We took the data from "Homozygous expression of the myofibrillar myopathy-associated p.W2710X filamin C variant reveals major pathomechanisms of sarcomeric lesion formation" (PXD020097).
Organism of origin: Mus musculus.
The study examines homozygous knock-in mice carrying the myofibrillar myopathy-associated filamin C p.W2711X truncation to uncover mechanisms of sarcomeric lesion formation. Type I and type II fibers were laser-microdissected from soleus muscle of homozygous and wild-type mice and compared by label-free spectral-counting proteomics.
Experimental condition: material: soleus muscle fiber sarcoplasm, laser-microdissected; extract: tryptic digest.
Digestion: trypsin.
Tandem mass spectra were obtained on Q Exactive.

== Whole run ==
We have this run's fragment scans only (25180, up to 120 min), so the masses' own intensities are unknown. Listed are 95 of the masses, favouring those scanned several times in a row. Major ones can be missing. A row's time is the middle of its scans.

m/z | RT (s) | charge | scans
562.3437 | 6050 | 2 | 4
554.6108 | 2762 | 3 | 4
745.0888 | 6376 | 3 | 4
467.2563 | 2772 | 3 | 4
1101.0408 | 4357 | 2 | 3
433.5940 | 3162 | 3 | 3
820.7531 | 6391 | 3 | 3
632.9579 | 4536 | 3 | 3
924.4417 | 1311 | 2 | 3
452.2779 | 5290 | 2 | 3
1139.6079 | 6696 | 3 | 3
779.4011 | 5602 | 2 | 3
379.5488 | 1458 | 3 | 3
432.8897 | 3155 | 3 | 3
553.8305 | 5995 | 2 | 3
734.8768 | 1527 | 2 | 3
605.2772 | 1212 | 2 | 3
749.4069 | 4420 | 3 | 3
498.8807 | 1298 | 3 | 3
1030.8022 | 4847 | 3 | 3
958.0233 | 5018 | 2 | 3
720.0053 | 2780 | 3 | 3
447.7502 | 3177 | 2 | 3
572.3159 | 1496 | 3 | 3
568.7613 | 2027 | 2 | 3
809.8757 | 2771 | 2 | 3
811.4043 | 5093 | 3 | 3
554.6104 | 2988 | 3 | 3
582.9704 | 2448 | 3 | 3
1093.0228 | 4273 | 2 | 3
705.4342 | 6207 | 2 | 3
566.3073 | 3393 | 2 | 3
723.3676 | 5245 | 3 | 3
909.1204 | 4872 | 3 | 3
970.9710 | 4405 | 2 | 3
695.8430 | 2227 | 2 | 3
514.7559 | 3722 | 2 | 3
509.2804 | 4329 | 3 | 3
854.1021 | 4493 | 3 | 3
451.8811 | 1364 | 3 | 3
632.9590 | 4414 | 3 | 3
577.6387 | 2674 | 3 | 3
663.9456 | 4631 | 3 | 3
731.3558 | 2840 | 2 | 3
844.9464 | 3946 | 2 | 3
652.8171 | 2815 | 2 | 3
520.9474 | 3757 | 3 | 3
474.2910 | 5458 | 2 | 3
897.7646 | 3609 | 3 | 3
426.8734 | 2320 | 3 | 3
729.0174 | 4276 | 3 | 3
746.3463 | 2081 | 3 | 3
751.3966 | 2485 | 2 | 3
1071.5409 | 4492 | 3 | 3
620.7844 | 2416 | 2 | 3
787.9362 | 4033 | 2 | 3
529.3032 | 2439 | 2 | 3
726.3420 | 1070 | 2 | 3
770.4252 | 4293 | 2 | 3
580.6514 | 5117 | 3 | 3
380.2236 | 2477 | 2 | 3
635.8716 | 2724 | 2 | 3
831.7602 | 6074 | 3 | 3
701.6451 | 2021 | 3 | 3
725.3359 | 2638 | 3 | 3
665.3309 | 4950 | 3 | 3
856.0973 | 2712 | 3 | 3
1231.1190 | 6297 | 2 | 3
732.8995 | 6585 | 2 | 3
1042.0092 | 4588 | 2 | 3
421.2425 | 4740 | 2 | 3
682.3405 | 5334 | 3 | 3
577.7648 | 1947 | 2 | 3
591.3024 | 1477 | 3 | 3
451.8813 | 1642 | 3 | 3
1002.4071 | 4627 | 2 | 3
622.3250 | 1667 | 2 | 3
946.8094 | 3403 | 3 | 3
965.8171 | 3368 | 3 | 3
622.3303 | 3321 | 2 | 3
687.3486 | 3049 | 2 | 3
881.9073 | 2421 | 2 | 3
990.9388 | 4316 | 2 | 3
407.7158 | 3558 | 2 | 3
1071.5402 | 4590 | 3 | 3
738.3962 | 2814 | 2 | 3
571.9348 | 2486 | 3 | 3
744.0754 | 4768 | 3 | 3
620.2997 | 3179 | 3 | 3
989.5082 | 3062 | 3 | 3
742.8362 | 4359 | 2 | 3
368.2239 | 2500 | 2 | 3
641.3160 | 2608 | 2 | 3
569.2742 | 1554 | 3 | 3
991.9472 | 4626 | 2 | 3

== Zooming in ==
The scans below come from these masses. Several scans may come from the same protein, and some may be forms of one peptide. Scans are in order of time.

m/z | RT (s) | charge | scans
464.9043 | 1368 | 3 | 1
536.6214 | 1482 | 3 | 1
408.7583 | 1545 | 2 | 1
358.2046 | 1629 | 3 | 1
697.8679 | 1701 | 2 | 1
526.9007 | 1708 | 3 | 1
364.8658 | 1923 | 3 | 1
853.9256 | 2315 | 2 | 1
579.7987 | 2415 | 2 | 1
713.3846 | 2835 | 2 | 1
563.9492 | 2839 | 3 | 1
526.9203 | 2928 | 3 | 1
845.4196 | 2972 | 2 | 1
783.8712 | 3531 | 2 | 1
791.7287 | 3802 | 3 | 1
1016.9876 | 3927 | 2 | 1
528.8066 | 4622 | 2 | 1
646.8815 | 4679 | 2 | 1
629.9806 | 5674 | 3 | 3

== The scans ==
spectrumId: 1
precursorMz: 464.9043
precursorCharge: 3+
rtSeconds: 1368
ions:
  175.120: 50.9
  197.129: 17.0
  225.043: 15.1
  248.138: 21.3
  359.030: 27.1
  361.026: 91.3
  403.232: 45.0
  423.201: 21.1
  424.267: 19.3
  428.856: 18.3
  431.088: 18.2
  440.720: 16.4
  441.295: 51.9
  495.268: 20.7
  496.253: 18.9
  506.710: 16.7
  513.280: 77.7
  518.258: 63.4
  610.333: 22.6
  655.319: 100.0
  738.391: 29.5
Possible sequences: {"QLRDPQHDLDR": "99%"}
Source protein: Cytochrome b-c1 complex subunit Rieske, mitochondrial (Uqcrfs1, Q9CR68)
Annotated peaks:
- 175.120: y1
- 248.138: b4-18^2
- 403.232: y3
- 440.720: y7^2
- 495.268: b4-18
- 496.253: b4-17
- 513.280: b4
- 518.258: y4
- 610.333: b5
- 655.319: y5
- 738.391: b6

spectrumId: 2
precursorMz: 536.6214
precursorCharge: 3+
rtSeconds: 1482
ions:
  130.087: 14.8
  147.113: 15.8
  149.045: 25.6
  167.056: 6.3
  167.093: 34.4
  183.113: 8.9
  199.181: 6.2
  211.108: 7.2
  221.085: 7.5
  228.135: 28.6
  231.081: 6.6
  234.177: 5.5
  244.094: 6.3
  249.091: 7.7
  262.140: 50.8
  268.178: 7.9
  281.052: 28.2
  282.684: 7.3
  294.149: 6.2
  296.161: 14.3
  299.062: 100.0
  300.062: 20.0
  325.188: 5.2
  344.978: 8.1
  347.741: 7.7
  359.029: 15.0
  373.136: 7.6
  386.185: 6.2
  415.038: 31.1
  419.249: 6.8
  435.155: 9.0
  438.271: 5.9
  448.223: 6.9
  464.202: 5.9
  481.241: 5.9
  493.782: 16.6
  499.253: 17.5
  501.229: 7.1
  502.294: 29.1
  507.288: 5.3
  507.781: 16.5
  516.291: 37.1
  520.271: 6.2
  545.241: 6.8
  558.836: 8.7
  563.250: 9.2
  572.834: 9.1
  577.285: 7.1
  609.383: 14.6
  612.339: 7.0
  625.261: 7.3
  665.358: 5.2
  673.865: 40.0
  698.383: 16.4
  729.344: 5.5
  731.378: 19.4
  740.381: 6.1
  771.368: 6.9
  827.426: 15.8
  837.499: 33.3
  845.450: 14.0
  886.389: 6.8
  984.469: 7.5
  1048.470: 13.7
Possible sequences: {"RKPLNIDH(+57.02)LSDDK": "90%"}
Source protein: Troponin T, fast skeletal muscle (Tnnt3, Q9QZ47)
Annotated peaks:
- 130.087: y1-17
- 147.113: y1
- 262.140: y2
- 268.178: b2-17
- 325.188: PLN internal
- 386.185: y6^2
- 419.249: b7^2
- 438.271: PLNI internal
- 464.202: y4
- 507.288: b8-18^2
- 507.781: b8-17^2
- 516.291: b8^2
- 572.834: b9^2
- 577.285: y5
- 609.383: b5
- 665.358: b11-17^2
- 673.865: b11^2
- 731.378: b12^2
- 771.368: y6
- 837.499: b7
- 886.389: y7

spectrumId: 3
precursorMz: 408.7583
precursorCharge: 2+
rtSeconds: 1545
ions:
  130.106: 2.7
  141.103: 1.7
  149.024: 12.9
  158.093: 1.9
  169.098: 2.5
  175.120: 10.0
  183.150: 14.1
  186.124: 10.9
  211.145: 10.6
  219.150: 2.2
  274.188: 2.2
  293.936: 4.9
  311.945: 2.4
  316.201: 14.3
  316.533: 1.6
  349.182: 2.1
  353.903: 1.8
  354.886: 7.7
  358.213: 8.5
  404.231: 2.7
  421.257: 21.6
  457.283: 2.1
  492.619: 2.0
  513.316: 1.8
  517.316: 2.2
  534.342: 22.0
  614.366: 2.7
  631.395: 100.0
Possible sequences: {"GKPLFVR": "99%"}
Source protein: Cytochrome b-c1 complex subunit Rieske, mitochondrial (Uqcrfs1, Q9CR68)
Annotated peaks:
- 158.093: y1-17
- 169.098: b2-17
- 175.120: y1
- 183.150: PL-28 internal
- 186.124: b2
- 211.145: PL internal
- 274.188: y2
- 316.201: y5^2
- 358.213: PLF internal
- 404.231: y3-17
- 421.257: y3
- 457.283: PLFV internal
- 517.316: y4-17
- 534.342: y4
- 614.366: y5-17
- 631.395: y5

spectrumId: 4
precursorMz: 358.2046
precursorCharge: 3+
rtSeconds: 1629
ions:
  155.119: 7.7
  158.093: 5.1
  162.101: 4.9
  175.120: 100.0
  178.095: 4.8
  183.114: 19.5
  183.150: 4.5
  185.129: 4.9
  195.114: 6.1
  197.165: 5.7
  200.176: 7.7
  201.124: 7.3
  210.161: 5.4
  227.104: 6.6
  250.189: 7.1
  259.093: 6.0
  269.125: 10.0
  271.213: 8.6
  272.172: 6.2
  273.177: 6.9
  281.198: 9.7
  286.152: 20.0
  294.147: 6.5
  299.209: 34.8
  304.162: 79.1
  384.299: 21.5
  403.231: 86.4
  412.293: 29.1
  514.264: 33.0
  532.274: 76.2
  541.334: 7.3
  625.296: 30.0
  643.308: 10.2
Possible sequences: {"KVALEEVER": "99%"}
Source protein: Plectin (Plec, Q9QXS1)
Annotated peaks:
- 158.093: y1-17
- 175.120: y1
- 185.129: AL internal
- 200.176: a2
- 210.161: b2-18
- 259.093: EE internal
- 271.213: a3
- 281.198: b3-18
- 286.152: y2-18
- 299.209: b3
- 304.162: y2
- 384.299: a4
- 403.231: y3
- 412.293: b4
- 514.264: y4-18
- 532.274: y4
- 541.334: b5
- 643.308: y5-18

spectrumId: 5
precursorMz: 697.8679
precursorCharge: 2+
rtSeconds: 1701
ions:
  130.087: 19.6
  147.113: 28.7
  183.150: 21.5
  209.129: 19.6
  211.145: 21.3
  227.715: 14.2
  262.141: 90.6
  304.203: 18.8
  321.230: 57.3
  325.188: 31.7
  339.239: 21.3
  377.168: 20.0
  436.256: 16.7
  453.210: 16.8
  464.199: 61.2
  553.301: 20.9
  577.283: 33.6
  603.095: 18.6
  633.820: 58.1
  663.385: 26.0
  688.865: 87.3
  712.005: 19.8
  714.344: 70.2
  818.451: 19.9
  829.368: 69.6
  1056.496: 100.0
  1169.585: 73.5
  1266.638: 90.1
Relative to scan 2, the neutral mass is about 213.12 Da lighter. Recurring here: scan 2's y1, y2, y4 and y5.
Possible sequences: {"KPLNIDHLSDDK": "99%"}
Source protein: Troponin T, fast skeletal muscle (Tnnt3, Q9QZ47)
Annotated peaks:
- 130.087: y1-17
- 147.113: y1
- 183.150: PL-28 internal
- 209.129: b2-17
- 211.145: PL internal
- 262.141: y2
- 321.230: b3-18
- 325.188: PLN internal
- 339.239: b3
- 377.168: y3
- 436.256: b4-17
- 453.210: DHLS internal
- 464.199: y4
- 553.301: PLNID internal
- 577.283: y5
- 633.820: y11^2
- 663.385: b6-18
- 688.865: parent-18^2
- 714.344: y6
- 818.451: b7
- 829.368: y7
- 1056.496: y9
- 1169.585: y10
- 1266.638: y11

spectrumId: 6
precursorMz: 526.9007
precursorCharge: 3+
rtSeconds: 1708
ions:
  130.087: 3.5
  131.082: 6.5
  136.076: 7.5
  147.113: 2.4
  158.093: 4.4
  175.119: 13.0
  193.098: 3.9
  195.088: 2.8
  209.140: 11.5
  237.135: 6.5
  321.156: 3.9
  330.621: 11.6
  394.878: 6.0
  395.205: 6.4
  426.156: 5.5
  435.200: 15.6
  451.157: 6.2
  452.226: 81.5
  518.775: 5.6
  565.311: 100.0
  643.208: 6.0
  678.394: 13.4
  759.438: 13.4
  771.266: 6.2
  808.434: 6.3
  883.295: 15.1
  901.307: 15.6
Possible sequences: no peptide assigned

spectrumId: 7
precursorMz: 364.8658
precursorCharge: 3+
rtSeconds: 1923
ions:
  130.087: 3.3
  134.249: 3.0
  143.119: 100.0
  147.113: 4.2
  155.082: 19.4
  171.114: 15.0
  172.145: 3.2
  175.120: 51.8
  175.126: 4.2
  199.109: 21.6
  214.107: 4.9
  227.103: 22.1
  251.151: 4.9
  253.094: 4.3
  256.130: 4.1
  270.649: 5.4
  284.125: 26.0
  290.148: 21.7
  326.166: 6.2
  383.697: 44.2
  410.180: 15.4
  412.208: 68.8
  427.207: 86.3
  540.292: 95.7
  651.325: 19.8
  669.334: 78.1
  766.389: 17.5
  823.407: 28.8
Possible sequences: {"GLVGPELHDR": "99%"}
Source protein: Plectin (Plec, Q9QXS1)
Annotated peaks:
- 143.119: a2
- 155.082: GP internal
- 171.114: b2
- 175.120: y1
- 199.109: PE-28 internal
- 214.107: y3^2
- 227.103: PE internal
- 251.151: LH internal
- 253.094: HD internal
- 270.649: y4^2
- 284.125: GPE internal
- 290.148: y2
- 326.166: y5-18^2
- 383.697: y6^2
- 410.180: y3-17
- 412.208: y7^2
- 427.207: y3
- 540.292: y4
- 651.325: y5-18
- 669.334: y5
- 766.389: y6
- 823.407: y7

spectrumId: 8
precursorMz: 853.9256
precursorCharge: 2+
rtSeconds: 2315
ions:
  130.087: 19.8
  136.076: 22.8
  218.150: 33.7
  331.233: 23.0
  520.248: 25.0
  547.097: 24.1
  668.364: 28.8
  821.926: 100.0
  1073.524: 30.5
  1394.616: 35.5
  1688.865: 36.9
Possible sequences: {"KALSSM(+15.99)GANYSSYLAK": "90%"}
Source protein: Troponin T, fast skeletal muscle (Tnnt3, Q9QZ47)
Annotated peaks:
- 130.087: y1-17
- 136.076: imm. Y
- 218.150: y2
- 331.233: y3
- 520.248: b10^2
- 668.364: y6
- 821.926: parent-64^2
- 1073.524: y10
- 1394.616: y13

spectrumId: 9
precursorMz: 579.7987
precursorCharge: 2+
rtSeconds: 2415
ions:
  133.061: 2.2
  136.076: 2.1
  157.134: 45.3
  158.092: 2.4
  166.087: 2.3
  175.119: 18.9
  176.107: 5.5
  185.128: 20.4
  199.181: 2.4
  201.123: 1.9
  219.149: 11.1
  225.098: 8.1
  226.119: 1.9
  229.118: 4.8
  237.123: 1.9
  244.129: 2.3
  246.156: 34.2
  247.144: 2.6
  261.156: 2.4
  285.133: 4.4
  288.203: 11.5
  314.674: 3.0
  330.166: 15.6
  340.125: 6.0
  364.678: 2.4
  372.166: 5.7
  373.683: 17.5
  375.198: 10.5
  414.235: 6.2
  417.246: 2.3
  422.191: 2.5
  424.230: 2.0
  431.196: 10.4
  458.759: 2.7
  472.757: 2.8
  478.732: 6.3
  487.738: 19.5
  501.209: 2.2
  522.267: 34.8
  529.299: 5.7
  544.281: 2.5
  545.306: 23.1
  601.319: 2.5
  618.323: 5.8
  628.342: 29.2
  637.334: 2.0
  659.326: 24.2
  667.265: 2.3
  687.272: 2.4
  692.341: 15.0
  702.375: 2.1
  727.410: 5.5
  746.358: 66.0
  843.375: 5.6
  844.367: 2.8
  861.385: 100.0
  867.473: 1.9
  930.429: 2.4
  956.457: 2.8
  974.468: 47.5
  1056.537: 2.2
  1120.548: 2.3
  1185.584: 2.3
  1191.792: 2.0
Possible sequences: {"ALIDSHFEAR": "99%"}
Source protein: Troponin T, fast skeletal muscle (Tnnt3, Q9QZ47)
Annotated peaks:
- 157.134: a2
- 158.092: y1-17
- 175.119: y1
- 185.128: b2
- 201.123: ID-28 internal
- 225.098: SH internal
- 229.118: ID internal
- 246.156: y2
- 285.133: HF internal
- 330.166: y5^2
- 340.125: DSH internal
- 364.678: y6-18^2
- 372.166: SHF internal
- 373.683: y6^2
- 375.198: y3
- 422.191: y7-18^2
- 431.196: y7^2
- 478.732: y8-18^2
- 487.738: y8^2
- 501.209: SHFE internal
- 522.267: y4
- 544.281: y9^2
- 637.334: b6
- 659.326: y5
- 746.358: y6
- 843.375: y7-18
- 861.385: y7
- 956.457: y8-18
- 974.468: y8

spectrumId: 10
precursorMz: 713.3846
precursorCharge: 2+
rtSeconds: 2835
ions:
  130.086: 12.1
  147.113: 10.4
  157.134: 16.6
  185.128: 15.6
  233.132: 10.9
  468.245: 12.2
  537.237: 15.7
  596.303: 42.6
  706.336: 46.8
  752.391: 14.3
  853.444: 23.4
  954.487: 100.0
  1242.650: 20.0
Possible sequences: {"LASSLTTK(+27.99)GASSFK": "90%"}
Source protein: Cytochrome b-c1 complex subunit 2, mitochondrial (Uqcrc2, Q9DB77)
Annotated peaks:
- 130.086: y1-17
- 147.113: y1
- 157.134: a2
- 185.128: b2
- 468.245: y4
- 596.303: y6
- 752.391: y7
- 853.444: y8
- 954.487: y9

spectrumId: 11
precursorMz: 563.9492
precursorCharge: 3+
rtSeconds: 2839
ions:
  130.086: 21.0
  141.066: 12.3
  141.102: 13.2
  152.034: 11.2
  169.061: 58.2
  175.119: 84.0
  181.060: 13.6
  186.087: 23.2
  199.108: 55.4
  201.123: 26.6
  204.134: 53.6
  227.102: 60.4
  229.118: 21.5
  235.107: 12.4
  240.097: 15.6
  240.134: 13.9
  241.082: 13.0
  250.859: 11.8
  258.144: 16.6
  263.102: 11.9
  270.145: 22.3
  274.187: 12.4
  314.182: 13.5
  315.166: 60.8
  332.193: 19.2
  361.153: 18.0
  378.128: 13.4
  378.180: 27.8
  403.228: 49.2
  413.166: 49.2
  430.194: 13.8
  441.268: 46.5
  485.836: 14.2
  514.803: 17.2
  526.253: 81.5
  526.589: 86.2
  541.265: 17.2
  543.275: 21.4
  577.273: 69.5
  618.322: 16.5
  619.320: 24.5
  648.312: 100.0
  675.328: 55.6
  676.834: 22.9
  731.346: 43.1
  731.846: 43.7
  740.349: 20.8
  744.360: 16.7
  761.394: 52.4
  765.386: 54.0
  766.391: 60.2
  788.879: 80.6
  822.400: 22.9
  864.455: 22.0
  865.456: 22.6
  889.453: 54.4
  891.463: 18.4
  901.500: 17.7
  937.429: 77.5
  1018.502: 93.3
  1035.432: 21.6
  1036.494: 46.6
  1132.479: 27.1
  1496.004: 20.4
Possible sequences: no peptide assigned

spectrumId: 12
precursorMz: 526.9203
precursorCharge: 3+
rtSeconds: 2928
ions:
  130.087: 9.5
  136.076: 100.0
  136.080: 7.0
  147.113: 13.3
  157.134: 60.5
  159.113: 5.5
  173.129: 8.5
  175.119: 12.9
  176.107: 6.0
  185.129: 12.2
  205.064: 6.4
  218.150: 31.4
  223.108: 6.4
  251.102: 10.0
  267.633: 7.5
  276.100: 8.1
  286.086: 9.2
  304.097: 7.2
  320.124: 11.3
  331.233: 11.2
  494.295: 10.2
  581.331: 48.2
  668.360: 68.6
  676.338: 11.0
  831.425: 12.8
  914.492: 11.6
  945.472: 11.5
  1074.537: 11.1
Compared with scan 8, this peptide measures about 128.10 Da lighter. The peaks in common include scan 8's y2, y3 and y6.
Possible sequences: {"ALSSM(+15.99)GANYSSYLAK": "99%"}
Source protein: Troponin T, fast skeletal muscle (Tnnt3, Q9QZ47)
Annotated peaks:
- 130.087: y1-17
- 136.076: imm. Y
- 147.113: y1
- 157.134: a2
- 185.129: b2
- 205.064: M(+15.99)G internal
- 218.150: y2
- 223.108: YS-28 internal
- 251.102: YS internal
- 276.100: M(+15.99)GA internal
- 331.233: y3
- 494.295: y4
- 581.331: y5
- 668.360: y6
- 831.425: y7
- 945.472: y8

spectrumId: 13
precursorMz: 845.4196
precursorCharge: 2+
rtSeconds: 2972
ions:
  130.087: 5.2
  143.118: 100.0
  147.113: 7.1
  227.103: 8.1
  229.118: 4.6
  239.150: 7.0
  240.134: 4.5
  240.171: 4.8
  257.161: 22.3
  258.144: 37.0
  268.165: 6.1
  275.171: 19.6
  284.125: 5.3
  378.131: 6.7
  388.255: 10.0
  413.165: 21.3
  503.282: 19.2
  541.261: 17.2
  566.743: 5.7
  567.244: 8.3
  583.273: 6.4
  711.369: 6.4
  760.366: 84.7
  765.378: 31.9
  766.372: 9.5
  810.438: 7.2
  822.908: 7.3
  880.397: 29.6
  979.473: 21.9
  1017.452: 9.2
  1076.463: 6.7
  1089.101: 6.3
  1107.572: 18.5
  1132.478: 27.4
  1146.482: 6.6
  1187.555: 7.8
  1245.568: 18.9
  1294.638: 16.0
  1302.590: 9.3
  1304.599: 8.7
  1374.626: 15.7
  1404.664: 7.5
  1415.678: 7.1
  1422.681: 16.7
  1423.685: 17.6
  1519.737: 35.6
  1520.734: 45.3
Possible sequences: {"(+57.02)-IPEGEKVDFDDIQK": "85%", "anything else": "15%"}
Source protein: Troponin T, fast skeletal muscle (Tnnt3, Q9QZ47)
Annotated peaks:
- 130.087: y1-17
- 143.118: a1
- 147.113: y1
- 227.103: PE internal
- 229.118: DI internal
- 240.171: a2
- 257.161: y2-18
- 258.144: y2-17
- 268.165: b2
- 275.171: y2
- 284.125: PEG internal
- 378.131: DFD internal
- 388.255: y3
- 413.165: PEGE internal
- 503.282: y4
- 541.261: PEGEK internal
- 583.273: b5
- 711.369: b6
- 760.366: y13^2
- 765.378: y6
- 810.438: b7
- 880.397: y7
- 979.473: y8
- 1107.572: y9
- 1187.555: b10
- 1302.590: b11
- 1404.664: y12-18
- 1415.678: b12
- 1422.681: y12
- 1423.685: y12 iso1
- 1519.737: y13
- 1520.734: y13 iso1

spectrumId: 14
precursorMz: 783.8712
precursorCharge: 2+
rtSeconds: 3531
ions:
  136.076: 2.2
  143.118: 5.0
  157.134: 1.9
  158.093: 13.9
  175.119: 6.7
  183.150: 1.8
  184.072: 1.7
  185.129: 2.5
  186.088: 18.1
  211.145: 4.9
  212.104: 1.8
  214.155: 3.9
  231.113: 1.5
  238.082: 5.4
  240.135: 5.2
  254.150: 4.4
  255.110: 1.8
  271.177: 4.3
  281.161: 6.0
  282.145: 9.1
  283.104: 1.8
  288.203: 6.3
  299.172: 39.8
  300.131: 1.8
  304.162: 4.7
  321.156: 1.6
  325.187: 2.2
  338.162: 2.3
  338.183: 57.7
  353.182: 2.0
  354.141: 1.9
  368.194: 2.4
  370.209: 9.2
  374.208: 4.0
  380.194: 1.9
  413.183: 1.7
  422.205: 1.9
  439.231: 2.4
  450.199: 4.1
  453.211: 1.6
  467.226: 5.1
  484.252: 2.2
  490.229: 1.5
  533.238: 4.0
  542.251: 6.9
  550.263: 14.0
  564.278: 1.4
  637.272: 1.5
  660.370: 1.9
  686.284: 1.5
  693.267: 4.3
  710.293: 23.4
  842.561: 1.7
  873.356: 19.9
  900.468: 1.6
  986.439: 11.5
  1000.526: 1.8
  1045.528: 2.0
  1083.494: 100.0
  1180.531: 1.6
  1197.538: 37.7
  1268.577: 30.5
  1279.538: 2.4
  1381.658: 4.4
Possible sequences: {"NALANPLYC(+57.02)PDYR": "99%"}
Source protein: Cytochrome b-c1 complex subunit 2, mitochondrial (Uqcrc2, Q9DB77)
Annotated peaks:
- 136.076: imm. Y
- 157.134: AL-28 internal
- 158.093: a2
- 175.119: y1
- 183.150: PL-28 internal
- 185.129: AL internal
- 186.088: b2
- 211.145: PL internal
- 212.104: NP internal
- 271.177: a3
- 281.161: b3-18
- 282.145: b3-17
- 299.172: b3
- 321.156: y2-17
- 325.187: NPL internal
- 338.183: y2
- 353.182: b4-17
- 370.209: b4
- 374.208: PLY internal
- 453.211: y3
- 467.226: b5-17
- 484.252: b5
- 533.238: y4-17
- 542.251: y8^2
- 550.263: y4
- 564.278: b6-17
- 693.267: y5-17
- 710.293: y5
- 873.356: y6
- 986.439: y7
- 1083.494: y8
- 1197.538: y9
- 1268.577: y10
- 1381.658: y11

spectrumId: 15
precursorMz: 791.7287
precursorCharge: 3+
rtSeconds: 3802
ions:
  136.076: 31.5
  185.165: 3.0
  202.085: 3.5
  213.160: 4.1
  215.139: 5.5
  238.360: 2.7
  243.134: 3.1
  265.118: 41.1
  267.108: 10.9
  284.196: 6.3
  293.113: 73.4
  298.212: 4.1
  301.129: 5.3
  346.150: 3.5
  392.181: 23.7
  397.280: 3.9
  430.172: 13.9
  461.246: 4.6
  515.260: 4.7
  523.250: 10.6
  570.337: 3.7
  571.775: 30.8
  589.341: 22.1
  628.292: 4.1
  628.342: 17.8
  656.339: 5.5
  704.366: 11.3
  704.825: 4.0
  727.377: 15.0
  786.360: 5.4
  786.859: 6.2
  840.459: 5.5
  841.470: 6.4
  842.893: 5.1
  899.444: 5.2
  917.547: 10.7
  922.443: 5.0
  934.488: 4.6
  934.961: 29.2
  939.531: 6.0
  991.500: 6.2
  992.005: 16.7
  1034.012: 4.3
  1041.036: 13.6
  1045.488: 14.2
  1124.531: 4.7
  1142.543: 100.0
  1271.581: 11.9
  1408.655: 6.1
Possible sequences: {"YEVLALLYHEPPEDDKASQR": "99%"}
Source protein: Calsequestrin-1 (Casq1, O09165)
Annotated peaks:
- 136.076: imm. Y
- 185.165: VL-28 internal
- 213.160: VL internal
- 265.118: a2
- 267.108: HE internal
- 284.196: VLA internal
- 293.113: b2
- 298.212: LAL internal
- 301.129: YH internal
- 392.181: b3
- 397.280: VLAL internal
- 430.172: YHE internal
- 461.246: y4
- 523.250: y9^2
- 571.775: y10^2
- 589.341: y5
- 704.366: y6
- 704.825: y12^2
- 786.360: y13^2
- 786.859: y13^2 iso1
- 842.893: y14^2
- 899.444: y15^2
- 934.961: y16^2
- 991.500: y17^2
- 1041.036: y18^2
- 1045.488: y9
- 1124.531: y10-18
- 1142.543: y10
- 1271.581: y11
- 1408.655: y12

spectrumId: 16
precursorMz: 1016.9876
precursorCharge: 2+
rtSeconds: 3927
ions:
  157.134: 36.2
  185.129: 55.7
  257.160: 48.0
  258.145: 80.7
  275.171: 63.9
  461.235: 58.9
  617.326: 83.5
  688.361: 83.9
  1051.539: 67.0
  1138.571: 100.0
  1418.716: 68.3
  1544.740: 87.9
Possible sequences: {"ALSSMGANYSSYLAK(+27.99)ADQK": "40%", "anything else": "60%"}
Source protein: Troponin T, fast skeletal muscle (Tnnt3, Q9QZ47), if the peptide is right
Annotated peaks:
- 157.134: a2
- 185.129: b2
- 257.160: y2-18
- 258.145: y2-17
- 275.171: y2
- 461.235: y4
- 617.326: y5
- 688.361: y6
- 1051.539: y9
- 1138.571: y10

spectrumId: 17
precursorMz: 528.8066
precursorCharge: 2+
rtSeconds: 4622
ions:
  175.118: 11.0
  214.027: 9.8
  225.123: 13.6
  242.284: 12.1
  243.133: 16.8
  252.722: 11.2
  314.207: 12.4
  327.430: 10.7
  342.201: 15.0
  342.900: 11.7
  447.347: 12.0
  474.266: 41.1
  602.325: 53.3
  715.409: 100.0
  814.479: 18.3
Possible sequences: {"LEVLEAVQR": "99%"}
Source protein: Ubiquitin-like modifier-activating enzyme 1 (Uba1, Q02053)
Annotated peaks:
- 175.118: y1
- 225.123: b2-18
- 243.133: b2
- 314.207: a3
- 342.201: b3
- 602.325: y5
- 715.409: y6
- 814.479: y7

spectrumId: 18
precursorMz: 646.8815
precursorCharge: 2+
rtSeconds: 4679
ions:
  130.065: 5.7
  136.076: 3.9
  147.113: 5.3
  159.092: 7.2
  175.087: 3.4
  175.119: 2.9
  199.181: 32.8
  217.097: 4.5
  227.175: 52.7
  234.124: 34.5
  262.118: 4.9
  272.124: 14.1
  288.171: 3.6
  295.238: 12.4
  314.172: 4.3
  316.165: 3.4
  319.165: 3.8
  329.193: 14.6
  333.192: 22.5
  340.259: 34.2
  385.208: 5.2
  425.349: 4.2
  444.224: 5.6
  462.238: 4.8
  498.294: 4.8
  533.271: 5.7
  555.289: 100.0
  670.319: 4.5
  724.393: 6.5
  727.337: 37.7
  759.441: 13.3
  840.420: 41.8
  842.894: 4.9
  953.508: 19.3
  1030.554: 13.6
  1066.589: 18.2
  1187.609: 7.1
Possible sequences: {"LLLLIGDPEGPR": "99%"}
Source protein: Alpha-sarcoglycan (Sgca, P82350)
Annotated peaks:
- 175.119: y1
- 199.181: a2
- 227.175: b2
- 329.193: y3
- 340.259: b3
- 555.289: y5
- 670.319: y6
- 727.337: y7
- 840.420: y8
- 953.508: y9
- 1066.589: y10

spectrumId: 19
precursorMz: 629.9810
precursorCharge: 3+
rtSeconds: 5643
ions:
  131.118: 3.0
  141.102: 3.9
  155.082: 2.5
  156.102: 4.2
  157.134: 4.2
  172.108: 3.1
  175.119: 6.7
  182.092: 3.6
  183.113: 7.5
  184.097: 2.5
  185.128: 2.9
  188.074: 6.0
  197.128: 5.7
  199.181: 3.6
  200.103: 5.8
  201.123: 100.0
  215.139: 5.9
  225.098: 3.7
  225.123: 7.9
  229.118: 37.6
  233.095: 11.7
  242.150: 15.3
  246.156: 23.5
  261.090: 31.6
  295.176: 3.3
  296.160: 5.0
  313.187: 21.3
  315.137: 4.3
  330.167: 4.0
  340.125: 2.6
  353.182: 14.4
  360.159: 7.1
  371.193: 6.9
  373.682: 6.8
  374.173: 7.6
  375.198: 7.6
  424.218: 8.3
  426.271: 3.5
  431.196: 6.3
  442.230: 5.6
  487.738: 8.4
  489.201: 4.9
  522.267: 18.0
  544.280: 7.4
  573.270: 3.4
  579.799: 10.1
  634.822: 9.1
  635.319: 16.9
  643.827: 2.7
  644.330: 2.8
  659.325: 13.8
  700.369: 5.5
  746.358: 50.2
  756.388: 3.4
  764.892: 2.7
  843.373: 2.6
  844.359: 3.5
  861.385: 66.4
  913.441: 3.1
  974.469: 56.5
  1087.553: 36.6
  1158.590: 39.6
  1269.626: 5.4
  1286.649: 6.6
Compared with scan 9, the neutral mass is about 729.34 Da heavier. Recurring here: that scan's y5^2, y6, y6^2, y7, y7^2, y8, y8^2 and y9^2.
Possible sequences: {"DLMELQALIDSHFEAR": "99%"}
Source protein: Troponin T, fast skeletal muscle (Tnnt3, Q9QZ47)
Annotated peaks:
- 157.134: AL-28 internal
- 172.108: QA-28 internal
- 175.119: y1
- 185.128: AL internal
- 200.103: QA internal
- 201.123: a2
- 225.098: SH internal
- 229.118: b2
- 233.095: ME-28 internal
- 242.150: LQ internal
- 246.156: y2
- 261.090: ME internal
- 313.187: LQA internal
- 330.167: y5^2
- 340.125: DSH internal
- 353.182: ELQ-18 internal
- 360.159: b3
- 371.193: ELQ internal
- 373.682: y6^2
- 374.173: LME internal
- 375.198: y3
- 426.271: LQAL internal
- 431.196: y7^2
- 442.230: ELQA internal
- 487.738: y8^2
- 489.201: b4
- 522.267: y4
- 544.280: y9^2
- 579.799: y10^2
- 634.822: y11-18^2
- 635.319: y11-17^2
- 643.827: y11^2
- 644.330: y11^2 iso1
- 659.325: y5
- 700.369: y12^2
- 746.358: y6
- 764.892: y13^2
- 843.373: y7-18
- 844.359: y7-17
- 861.385: y7
- 974.469: y8
- 1087.553: y9
- 1158.590: y10
- 1269.626: y11-17
- 1286.649: y11

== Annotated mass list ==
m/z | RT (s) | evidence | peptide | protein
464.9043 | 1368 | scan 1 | QLRDPQHDLDR | Uqcrfs1
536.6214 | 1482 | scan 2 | RKPLNIDH(+57.02)LSDDK | Tnnt3
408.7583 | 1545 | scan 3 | GKPLFVR | Uqcrfs1
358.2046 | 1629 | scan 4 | KVALEEVER | Plec
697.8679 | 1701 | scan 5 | KPLNIDHLSDDK | Tnnt3
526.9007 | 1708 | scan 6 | unknown | -
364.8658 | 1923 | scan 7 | GLVGPELHDR | Plec
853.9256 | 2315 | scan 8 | KALSSM(+15.99)GANYSSYLAK | Tnnt3
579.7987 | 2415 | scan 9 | ALIDSHFEAR | Tnnt3
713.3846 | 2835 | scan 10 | LASSLTTK(+27.99)GASSFK | Uqcrc2
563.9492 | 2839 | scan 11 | unknown | -
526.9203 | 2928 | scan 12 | ALSSM(+15.99)GANYSSYLAK | Tnnt3
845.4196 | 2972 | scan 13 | (+57.02)-IPEGEKVDFDDIQK | Tnnt3
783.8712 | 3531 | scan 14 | NALANPLYC(+57.02)PDYR | Uqcrc2
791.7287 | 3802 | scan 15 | YEVLALLYHEPPEDDKASQR | Casq1
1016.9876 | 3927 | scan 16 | ALSSMGANYSSYLAK(+27.99)ADQK (only a guess) | Tnnt3, if the peptide is right
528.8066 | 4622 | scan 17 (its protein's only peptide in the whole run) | LEVLEAVQR | Uba1 (rests on one peptide)
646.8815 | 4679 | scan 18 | LLLLIGDPEGPR | Sgca
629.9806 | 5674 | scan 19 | DLMELQALIDSHFEAR | Tnnt3

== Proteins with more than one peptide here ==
- Scans 1 and 3: 2 peptides of Cytochrome b-c1 complex subunit Rieske, mitochondrial (Uqcrfs1, Q9CR68). These scans cover residues 171-177 and 194-204 of its 274 residues.
- Scans 2, 5, 8, 9, 12, 13 and 19: 7 peptides of Troponin T, fast skeletal muscle (Tnnt3, Q9QZ47). These scans cover residues 62-75, 81-96, 159-174 and 197-209 of its 272 residues. Scan 16 may belong here too.
- Scans 4 and 7: 2 peptides of Plectin (Plec, Q9QXS1). These scans cover residues 2150-2158 and 3895-3904 of its 4691 residues.
- Scans 10 and 14: 2 peptides of Cytochrome b-c1 complex subunit 2, mitochondrial (Uqcrc2, Q9DB77). These scans cover residues 85-98 and 184-196 of its 453 residues.